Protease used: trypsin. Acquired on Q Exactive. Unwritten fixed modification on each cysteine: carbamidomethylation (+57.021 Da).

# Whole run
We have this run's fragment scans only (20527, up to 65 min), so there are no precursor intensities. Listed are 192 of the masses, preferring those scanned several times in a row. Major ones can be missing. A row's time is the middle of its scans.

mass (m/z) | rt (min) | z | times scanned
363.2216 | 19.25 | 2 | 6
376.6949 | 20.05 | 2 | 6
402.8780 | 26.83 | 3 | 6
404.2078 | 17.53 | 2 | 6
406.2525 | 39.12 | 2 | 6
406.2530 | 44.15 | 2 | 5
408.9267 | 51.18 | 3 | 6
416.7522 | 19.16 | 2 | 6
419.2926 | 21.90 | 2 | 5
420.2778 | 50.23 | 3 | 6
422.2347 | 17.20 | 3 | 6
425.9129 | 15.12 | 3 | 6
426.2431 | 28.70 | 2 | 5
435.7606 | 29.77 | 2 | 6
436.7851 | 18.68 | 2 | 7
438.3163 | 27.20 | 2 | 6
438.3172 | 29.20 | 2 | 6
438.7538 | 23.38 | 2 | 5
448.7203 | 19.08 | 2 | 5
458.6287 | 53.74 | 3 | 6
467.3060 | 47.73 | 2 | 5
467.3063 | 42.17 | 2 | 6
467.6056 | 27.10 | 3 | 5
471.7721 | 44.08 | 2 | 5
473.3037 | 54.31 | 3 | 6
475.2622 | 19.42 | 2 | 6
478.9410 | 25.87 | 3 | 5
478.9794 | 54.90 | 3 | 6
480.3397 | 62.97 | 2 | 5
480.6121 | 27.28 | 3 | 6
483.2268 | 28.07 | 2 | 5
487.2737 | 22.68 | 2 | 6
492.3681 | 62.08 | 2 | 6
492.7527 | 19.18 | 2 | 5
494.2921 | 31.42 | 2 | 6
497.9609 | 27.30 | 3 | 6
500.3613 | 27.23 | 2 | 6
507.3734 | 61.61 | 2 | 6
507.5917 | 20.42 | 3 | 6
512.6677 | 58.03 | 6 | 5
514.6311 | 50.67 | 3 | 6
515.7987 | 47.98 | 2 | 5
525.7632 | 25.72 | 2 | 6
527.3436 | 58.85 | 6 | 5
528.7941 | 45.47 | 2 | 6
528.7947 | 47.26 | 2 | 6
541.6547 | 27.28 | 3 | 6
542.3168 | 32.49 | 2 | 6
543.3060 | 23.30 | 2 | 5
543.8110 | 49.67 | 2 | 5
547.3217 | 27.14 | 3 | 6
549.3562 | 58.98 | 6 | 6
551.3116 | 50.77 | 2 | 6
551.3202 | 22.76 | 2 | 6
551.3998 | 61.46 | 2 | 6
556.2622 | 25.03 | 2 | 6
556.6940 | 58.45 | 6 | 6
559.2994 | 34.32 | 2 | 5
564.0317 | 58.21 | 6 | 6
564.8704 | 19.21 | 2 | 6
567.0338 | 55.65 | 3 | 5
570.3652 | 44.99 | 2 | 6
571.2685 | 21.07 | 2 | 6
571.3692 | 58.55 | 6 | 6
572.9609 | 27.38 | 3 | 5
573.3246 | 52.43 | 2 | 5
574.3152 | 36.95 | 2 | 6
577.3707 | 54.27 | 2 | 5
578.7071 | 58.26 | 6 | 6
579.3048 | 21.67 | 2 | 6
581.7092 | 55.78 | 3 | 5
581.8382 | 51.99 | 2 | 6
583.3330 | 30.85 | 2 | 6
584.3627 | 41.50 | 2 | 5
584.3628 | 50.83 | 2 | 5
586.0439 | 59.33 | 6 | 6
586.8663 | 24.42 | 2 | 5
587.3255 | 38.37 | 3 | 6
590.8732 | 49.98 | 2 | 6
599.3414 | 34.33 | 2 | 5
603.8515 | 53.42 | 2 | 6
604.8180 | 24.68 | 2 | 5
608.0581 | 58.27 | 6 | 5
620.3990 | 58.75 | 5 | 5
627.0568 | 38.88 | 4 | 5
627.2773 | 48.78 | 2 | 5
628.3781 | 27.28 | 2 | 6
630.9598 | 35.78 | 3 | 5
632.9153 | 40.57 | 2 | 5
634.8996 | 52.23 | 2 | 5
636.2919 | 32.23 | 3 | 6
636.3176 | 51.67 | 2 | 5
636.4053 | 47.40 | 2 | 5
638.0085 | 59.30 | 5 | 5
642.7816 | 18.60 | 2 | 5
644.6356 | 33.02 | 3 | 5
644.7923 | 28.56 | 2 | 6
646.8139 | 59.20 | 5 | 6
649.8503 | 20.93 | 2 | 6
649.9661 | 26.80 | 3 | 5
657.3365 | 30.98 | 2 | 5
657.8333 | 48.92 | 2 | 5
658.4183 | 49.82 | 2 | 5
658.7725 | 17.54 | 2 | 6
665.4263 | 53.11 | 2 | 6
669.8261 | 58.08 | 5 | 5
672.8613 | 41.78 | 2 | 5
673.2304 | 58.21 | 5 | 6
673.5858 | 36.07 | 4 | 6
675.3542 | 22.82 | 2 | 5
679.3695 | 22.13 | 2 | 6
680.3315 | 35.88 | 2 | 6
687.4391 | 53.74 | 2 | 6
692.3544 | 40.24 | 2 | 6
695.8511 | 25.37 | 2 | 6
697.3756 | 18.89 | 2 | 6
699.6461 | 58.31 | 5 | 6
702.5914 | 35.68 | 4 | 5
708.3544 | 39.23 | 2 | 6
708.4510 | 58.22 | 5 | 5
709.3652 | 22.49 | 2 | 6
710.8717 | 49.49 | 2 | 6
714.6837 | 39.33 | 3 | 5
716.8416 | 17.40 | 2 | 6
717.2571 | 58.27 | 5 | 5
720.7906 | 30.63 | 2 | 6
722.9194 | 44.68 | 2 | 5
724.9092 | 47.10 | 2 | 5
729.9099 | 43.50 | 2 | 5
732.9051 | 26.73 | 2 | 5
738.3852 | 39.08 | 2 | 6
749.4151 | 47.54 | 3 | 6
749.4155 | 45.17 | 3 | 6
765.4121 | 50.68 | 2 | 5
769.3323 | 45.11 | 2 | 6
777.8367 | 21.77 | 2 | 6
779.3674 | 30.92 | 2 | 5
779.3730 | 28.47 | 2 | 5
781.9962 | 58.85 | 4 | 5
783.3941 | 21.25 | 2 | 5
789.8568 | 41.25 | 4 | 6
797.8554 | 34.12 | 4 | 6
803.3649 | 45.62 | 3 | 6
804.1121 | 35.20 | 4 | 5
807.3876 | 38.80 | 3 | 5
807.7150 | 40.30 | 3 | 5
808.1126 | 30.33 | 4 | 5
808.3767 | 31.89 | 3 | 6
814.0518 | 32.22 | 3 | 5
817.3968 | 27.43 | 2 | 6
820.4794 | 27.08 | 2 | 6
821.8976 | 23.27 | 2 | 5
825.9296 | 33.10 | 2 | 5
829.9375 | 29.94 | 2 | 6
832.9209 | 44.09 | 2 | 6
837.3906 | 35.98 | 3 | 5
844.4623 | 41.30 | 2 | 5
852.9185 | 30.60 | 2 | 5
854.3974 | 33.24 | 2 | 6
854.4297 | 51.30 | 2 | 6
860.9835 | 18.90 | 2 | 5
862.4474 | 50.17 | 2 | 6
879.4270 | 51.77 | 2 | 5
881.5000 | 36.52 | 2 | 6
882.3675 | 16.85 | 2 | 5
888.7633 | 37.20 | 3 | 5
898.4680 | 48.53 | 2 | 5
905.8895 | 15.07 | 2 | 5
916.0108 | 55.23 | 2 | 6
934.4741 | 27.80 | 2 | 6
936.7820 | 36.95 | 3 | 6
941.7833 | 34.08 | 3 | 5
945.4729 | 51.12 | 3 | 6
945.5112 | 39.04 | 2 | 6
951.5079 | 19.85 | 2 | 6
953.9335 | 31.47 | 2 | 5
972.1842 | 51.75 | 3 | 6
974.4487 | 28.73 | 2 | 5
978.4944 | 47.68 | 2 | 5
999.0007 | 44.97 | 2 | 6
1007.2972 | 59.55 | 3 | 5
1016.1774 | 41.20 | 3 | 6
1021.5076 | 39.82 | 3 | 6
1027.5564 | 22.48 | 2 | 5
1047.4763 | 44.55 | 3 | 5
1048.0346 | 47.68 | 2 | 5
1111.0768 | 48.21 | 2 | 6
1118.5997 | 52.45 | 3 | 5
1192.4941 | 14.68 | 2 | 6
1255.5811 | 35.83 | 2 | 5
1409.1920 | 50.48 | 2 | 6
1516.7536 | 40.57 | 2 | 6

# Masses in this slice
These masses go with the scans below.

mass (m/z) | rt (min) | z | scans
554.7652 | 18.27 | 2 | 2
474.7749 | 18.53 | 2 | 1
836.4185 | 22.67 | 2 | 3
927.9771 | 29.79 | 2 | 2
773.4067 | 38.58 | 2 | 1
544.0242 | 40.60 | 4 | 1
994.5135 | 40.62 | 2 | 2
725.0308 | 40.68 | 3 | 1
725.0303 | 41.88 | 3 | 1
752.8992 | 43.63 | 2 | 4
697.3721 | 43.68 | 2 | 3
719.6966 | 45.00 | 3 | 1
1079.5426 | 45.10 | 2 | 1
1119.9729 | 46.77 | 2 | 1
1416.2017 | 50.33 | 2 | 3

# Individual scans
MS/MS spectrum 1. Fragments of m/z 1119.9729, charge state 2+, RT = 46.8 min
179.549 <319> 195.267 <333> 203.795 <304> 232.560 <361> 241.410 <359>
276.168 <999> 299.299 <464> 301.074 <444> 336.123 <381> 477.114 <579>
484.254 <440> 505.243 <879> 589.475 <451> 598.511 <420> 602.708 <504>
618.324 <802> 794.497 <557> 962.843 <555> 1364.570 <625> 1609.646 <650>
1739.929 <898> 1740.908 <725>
Peak labels:
276.168  y2
505.243  y4
618.324  y5
Match: EEGSDIEDEDMEELLNDTR
Probability: 60%
Competing matches: another sequence or form [40%]

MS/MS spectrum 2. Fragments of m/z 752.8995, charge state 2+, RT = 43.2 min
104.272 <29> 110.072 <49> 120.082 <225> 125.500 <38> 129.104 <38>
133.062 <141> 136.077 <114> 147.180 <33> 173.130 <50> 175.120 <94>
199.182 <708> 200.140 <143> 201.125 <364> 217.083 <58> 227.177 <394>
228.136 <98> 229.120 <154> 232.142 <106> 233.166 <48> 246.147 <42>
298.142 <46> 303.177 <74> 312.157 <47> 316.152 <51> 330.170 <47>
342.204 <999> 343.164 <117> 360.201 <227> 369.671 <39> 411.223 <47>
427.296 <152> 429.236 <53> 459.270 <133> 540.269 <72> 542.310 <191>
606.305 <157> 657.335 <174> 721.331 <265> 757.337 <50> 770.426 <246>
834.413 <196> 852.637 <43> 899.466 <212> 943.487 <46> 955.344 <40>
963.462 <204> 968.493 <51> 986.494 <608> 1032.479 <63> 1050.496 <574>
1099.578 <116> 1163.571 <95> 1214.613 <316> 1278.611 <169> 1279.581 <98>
Peak labels:
342.204  b3
199.182  a2
986.494  y10-CH4SO
1050.496  y10
227.177  b2
201.125  int IS
1214.613  y12-CH4SO
721.331  y7
360.201  y4
899.466  b8
963.462  y9
834.413  y8
542.310  y6-CH4SO
657.335  y7-CH4SO
1278.611  y12
606.305  y6
229.120  int LD
459.270  y5
1099.578  y11-CH4SO
232.142  y2
228.136  int VGA
1163.571  y11
175.120  y1
303.177  y3
1032.479  y10-H2O
217.083  int SE
429.236  int LDIS
316.152  int DIS
173.130  int IS-CO
312.157  int ISE-H2O
330.170  int ISE
298.142  int DIS-H2O
Match: LLDISELDM(+15.99)VGAGR
Probability: 90%

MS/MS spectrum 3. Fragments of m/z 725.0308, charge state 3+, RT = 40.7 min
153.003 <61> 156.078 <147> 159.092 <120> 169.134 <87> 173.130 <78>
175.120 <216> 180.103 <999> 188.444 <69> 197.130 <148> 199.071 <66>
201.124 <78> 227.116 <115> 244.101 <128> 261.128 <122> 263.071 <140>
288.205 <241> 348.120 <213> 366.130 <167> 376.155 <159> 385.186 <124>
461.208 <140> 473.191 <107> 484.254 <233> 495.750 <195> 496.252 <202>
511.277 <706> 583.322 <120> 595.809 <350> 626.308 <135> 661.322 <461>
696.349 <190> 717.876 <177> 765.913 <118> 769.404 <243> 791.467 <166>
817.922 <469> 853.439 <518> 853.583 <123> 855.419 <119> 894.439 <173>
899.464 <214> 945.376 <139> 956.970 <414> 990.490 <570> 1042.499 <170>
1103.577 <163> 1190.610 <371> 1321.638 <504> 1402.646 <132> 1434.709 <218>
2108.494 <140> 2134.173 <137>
Peak labels:
511.277  y4
990.490  y8
853.439  y7
1321.638  y11
817.922  y14++
661.322  y11++
956.970  y16++
1190.610  y10
595.809  y10++
175.120  y1
899.464  y15++
348.120  int DYS-H2O
496.252  y8++ isotope
495.750  y8++
717.876  y12++
366.130  int DYS
1103.577  y9
376.155  b3
197.130  b2-CH4SO
263.071  int M(+15.99)D
626.308  y5
261.128  b2
765.913  y13-NH3++
201.124  int SL
173.130  int SL-CO
Match: IM(+15.99)DYSLLMSIHNIDHAQR
Probability: 99%

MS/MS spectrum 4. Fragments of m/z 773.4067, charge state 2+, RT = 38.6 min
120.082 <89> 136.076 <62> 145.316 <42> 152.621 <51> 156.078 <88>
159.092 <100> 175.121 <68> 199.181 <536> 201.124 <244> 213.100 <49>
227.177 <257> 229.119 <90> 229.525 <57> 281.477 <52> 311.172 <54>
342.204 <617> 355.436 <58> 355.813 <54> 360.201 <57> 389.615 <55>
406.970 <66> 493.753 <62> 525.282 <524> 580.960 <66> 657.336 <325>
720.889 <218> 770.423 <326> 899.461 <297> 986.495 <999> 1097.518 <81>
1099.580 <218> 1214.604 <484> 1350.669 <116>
Peak labels: none made
Match: unidentified

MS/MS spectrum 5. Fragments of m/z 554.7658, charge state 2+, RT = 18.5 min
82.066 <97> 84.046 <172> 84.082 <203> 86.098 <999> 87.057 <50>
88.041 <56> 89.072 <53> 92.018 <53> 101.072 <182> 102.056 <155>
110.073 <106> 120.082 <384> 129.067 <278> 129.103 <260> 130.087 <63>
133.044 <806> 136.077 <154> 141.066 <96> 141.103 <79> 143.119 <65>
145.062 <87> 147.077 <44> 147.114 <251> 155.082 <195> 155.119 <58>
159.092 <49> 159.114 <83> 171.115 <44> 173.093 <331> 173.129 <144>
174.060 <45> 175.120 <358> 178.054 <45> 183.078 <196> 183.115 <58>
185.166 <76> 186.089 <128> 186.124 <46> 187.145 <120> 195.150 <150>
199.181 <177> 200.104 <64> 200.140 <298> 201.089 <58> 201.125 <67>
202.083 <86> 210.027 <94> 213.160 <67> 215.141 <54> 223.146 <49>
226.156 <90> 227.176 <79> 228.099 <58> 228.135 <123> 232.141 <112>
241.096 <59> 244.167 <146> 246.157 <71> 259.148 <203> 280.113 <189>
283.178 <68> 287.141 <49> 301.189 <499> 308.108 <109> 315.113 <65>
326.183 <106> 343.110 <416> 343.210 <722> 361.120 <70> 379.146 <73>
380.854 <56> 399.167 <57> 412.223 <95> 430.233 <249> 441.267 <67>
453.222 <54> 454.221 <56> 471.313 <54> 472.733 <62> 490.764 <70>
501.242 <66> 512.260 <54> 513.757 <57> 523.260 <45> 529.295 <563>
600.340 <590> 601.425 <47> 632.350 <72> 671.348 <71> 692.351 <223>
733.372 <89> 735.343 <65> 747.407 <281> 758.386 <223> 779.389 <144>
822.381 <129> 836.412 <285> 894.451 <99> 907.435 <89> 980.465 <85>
Peak labels:
343.210  y3
529.295  y4
175.120  y1
836.412  y7
129.067  b2
692.351  y5
101.072  a2
136.077  Imm-Y
779.389  y6
186.089  b3
326.183  y3-NH3
202.083  int GGS
980.465  y9
246.157  y2
399.167  b6-H2O
453.222  y8-H2O++
512.260  y4-NH3
159.092  Imm-W
Match: AGGSGSYWPAR
Probability: 99%
Probably mixed in: EACFAVEGPK, charge 2, m/z 554.26; its peaks: y1 147.114, b2 201.089, y2 244.167, y3 301.189, b3 361.120, y4 430.233, y6 600.340, y7 747.407, y8 907.435

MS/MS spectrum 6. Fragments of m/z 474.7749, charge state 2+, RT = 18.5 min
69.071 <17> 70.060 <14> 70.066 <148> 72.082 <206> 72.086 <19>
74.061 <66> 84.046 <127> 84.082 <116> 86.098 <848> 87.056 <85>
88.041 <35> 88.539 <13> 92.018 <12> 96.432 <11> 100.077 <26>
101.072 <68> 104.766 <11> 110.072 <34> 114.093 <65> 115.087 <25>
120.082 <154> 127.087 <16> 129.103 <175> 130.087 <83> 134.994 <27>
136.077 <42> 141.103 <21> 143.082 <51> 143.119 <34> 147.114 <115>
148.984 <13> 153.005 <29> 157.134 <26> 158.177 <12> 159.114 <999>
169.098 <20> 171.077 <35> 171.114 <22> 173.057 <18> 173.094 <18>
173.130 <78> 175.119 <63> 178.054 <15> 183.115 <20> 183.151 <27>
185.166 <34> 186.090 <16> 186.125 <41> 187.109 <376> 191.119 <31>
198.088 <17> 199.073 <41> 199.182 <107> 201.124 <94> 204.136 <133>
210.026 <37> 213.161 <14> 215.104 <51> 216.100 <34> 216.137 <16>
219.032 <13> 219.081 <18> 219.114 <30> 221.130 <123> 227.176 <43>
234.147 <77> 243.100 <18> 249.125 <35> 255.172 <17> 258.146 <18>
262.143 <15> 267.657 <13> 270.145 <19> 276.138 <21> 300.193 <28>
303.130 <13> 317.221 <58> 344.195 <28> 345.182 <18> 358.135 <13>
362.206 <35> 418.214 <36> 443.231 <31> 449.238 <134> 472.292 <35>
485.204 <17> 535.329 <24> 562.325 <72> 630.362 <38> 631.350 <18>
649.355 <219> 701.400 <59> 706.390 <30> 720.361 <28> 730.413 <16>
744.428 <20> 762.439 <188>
Peak labels: none made
Match: unidentified

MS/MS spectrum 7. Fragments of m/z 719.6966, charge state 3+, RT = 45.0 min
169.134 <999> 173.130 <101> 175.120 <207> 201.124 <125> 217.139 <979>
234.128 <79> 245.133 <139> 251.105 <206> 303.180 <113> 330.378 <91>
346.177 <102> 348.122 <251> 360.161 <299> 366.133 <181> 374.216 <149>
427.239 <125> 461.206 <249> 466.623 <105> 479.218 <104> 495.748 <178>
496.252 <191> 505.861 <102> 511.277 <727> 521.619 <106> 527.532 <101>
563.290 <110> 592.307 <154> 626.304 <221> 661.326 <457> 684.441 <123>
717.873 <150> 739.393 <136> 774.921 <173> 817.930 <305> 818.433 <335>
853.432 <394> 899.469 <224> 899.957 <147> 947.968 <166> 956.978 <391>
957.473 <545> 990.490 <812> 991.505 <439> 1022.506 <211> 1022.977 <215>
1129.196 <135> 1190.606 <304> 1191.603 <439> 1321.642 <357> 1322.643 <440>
Compared with scan 3, the neutral mass is about 16.00 Da lighter. Shared peaks include scan 3's y8++, y10, y11, y11++, y12++, y14++, y15++ and y16++. Moved by the same mass: scan 3's b3 to 360.161.
Peak labels:
217.139  a2
990.490  y8
511.277  y4
957.473  y16++ isotope
661.326  y11++
1322.643  y11 isotope
1191.603  y10 isotope
853.432  y7
956.978  y16++
1321.642  y11
818.433  y14++ isotope
817.930  y14++
1190.606  y10
360.161  b3
348.122  int DYS-H2O
899.469  y15++
626.304  y5
1022.506  y17++
175.120  y1
251.105  int YS
496.252  y8++ isotope
366.133  int DYS
495.748  y8++
947.968  y16-H2O++
717.873  y12++
374.216  y3
245.133  b2
739.393  y6
201.124  int SL
303.180  y2
479.218  int DYSL
173.130  int SL-CO
Match: IMDYSLLMSIHNIDHAQR
Probability: 99%

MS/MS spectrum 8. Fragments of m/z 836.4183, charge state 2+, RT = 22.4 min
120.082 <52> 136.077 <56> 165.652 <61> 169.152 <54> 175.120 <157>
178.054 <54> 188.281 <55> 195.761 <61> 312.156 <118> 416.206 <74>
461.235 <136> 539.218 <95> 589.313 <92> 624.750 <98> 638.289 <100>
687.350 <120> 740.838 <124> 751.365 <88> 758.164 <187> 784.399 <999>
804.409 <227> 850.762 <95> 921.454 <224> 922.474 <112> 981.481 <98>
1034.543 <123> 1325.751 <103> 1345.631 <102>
Peak labels:
784.399  y8
921.454  y9
175.120  y1
461.235  y9++
1034.543  y10
687.350  y7
312.156  b3-CH4SO
638.289  b5
539.218  b4
751.365  b6
136.077  Imm-Y
Match: LDM(+15.99)YVLHPPSAGAER
Probability: 90%

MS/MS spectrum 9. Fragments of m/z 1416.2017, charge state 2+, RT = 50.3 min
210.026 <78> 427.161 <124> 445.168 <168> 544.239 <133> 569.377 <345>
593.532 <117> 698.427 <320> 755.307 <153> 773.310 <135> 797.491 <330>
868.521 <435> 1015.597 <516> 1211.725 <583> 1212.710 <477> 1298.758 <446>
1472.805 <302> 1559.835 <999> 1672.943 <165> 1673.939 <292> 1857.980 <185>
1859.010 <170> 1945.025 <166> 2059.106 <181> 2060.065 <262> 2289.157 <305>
Peak labels:
1211.725  y11
1015.597  y9
1298.758  y12
868.521  y8
569.377  y5
797.491  y7
698.427  y6
445.168  b5
427.161  b5-H2O
Match: SGGNEIGGDGGSGQISCSPVFAVERPIAL
Probability: 90%

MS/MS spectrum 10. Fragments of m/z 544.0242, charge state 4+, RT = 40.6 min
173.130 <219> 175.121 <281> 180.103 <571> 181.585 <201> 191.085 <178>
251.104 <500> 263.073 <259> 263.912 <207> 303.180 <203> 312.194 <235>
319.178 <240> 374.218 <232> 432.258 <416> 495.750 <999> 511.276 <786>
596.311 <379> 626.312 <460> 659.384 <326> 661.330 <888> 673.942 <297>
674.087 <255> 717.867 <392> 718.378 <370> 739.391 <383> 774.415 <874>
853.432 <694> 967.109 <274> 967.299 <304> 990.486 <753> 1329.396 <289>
The same neutral mass as scan 3, at another charge and at about the same time. Recurring here: that scan's y1, y4, y5, y7, y8, y8++, y11++ and y12++.
Peak labels:
495.750  y8++
661.330  y11++
774.415  y13++
511.276  y4
990.486  y8
853.432  y7
251.104  int YS
626.312  y5
717.867  y12++
739.391  y6
175.121  y1
263.073  int M(+15.99)D
374.218  y3
303.180  y2
Match: IM(+15.99)DYSLLMSIHNIDHAQR
Probability: 99%

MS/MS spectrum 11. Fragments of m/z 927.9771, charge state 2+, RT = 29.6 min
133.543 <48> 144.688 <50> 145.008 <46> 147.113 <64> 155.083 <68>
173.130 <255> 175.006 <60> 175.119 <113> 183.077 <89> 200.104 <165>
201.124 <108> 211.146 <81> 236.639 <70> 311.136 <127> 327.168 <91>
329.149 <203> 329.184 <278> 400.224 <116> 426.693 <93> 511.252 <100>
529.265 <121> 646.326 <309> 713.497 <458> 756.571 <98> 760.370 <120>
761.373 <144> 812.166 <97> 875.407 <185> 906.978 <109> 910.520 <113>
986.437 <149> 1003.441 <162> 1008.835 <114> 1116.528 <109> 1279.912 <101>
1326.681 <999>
Peak labels:
1326.681  y11
646.326  y5
329.184  b3
173.130  a2
329.149  int QAE
875.407  y7
200.104  int QA
986.437  y8-NH3
311.136  int QAE-H2O
529.265  b5
760.370  y6
400.224  b4
1116.528  y9
201.124  b2
511.252  b5-H2O
211.146  int PL
147.113  y1
Match: TVQAEPLIQDNPECLK
Probability: 99%

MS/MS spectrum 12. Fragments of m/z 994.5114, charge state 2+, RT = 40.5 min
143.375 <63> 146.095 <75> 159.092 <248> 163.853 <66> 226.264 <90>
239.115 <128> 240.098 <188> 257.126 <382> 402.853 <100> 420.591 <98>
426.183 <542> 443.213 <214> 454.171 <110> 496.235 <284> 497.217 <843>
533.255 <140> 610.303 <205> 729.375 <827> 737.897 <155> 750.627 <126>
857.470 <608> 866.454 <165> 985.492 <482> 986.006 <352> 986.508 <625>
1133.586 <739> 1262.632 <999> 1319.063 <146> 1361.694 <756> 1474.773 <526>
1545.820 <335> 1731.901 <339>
Peak labels:
1262.632  y10
497.217  b4-NH3
729.375  y6
1361.694  y11
1133.586  y9
986.508  y8
857.470  y7
426.183  b3-NH3
1474.773  y12
257.126  b2
986.006  precursor-NH3++
1731.901  y14
1545.820  y13
496.235  b4-H2O
159.092  Imm-W
443.213  b3
610.303  b5-NH3
240.098  b2-NH3
866.454  y14++
737.897  y12++
533.255  y4
239.115  b2-H2O
Match: QQWALVEFEKPVTCPR
Probability: 99%

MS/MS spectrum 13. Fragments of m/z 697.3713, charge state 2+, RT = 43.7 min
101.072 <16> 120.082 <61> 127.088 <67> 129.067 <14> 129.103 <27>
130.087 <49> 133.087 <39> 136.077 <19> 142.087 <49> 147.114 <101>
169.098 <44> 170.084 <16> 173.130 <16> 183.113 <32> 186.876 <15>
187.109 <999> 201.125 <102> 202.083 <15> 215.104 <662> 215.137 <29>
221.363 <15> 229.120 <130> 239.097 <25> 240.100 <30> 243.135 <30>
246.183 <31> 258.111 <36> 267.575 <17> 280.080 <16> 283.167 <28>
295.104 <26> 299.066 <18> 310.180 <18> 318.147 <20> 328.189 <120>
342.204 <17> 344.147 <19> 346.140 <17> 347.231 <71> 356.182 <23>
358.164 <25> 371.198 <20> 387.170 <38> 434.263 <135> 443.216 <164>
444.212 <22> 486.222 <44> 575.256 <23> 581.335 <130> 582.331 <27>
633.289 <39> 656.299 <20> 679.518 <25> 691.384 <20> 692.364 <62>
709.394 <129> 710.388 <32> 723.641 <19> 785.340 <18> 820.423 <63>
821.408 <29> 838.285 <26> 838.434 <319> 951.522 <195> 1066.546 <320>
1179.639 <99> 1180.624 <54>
Peak labels:
187.109  a2
215.104  b2
1066.546  y9
838.434  y7
951.522  y8
443.216  b4
434.263  y4
229.120  int LD
581.335  y5
709.394  y6
328.189  b3
201.125  int TV
147.114  y1
1179.639  y10
347.231  y3
820.423  y7-H2O
692.364  y6-NH3
120.082  Imm-F
130.087  y1-NH3
486.222  int DIEQ
258.111  int EQ
183.113  int TV-H2O
246.183  y2
240.100  int EQ-H2O
243.135  int IE
821.408  y7-NH3
129.103  y1-H2O
358.164  int DIE
691.384  y6-H2O
371.198  int IEQ
310.180  b3-H2O
342.204  int LDI
173.130  int TV-CO
101.072  Imm-Q
Match: DVLDIEQFSTVK
Probability: 99%

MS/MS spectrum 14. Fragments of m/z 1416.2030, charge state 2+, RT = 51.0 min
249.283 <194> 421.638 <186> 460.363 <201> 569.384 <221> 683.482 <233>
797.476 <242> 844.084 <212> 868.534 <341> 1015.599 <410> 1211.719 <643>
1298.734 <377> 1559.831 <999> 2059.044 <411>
Same precursor as scan 9. Recurring here: that scan's y5, y7, y8, y9, y11 and y12.
Peak labels:
1211.719  y11
1015.599  y9
1298.734  y12
868.534  y8
797.476  y7
569.384  y5
Match: SGGNEIGGDGGSGQISCSPVFAVERPIAL
Probability: 60%
Competing matches: another sequence or form [40%]

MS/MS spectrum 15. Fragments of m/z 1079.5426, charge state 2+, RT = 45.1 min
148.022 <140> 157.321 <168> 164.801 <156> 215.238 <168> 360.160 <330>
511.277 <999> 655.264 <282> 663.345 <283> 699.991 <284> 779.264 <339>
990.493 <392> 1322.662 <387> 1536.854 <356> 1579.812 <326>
Peak labels:
511.277  y4
990.493  y8
360.160  b3
Match: IMDYSLLMSIHNIDHAQR via the M+1 peak
Probability: 60%
Competing matches: another sequence or form [40%]

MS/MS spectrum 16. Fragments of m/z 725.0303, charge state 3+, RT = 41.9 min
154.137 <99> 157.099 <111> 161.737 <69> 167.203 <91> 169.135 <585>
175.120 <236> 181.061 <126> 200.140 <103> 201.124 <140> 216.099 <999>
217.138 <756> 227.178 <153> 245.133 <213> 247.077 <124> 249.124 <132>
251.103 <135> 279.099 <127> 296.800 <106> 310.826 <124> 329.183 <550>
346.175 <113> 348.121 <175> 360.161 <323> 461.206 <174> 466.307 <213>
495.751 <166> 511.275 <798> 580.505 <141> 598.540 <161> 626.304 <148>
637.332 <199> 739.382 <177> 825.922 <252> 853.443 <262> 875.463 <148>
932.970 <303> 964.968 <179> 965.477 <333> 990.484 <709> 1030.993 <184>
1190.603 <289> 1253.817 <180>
The same neutral mass as scan 10, at another charge. A modification may sit on another residue here, which would move the fragments between the two sites. Recurring here: that scan's y1, y4, y5, y6, y7, y8 and y8++.
Peak labels:
511.275  y4
217.138  a2
990.484  y8
965.477  y16++ isotope
360.161  b3
932.970  y16-CH4SO++
1190.603  y10
853.443  y7
825.922  y14++
175.120  y1
245.133  b2
964.968  y16++
739.382  y6
495.751  y8++
227.178  int LL
626.304  y5
201.124  int SL
251.103  int YS
279.099  int DY
247.077  int MD
Match: IMDYSLLM(+15.99)SIHNIDHAQR
Probability: 99%

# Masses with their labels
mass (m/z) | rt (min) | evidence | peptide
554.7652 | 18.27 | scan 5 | AGGSGSYWPAR
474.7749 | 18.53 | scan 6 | unknown
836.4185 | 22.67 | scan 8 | LDM(+15.99)YVLHPPSAGAER
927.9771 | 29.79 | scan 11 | TVQAEPLIQDNPECLK
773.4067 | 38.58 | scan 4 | unknown
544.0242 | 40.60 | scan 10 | IM(+15.99)DYSLLMSIHNIDHAQR
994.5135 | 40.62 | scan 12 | QQWALVEFEKPVTCPR
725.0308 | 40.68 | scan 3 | IM(+15.99)DYSLLMSIHNIDHAQR
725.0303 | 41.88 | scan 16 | IMDYSLLM(+15.99)SIHNIDHAQR
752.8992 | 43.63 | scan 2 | LLDISELDM(+15.99)VGAGR
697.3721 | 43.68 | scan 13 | DVLDIEQFSTVK
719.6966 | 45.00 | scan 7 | IMDYSLLMSIHNIDHAQR
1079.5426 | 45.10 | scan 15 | IMDYSLLMSIHNIDHAQR via the M+1 peak (uncertain)
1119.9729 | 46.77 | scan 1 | EEGSDIEDEDMEELLNDTR (uncertain)
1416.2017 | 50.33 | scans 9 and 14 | SGGNEIGGDGGSGQISCSPVFAVERPIAL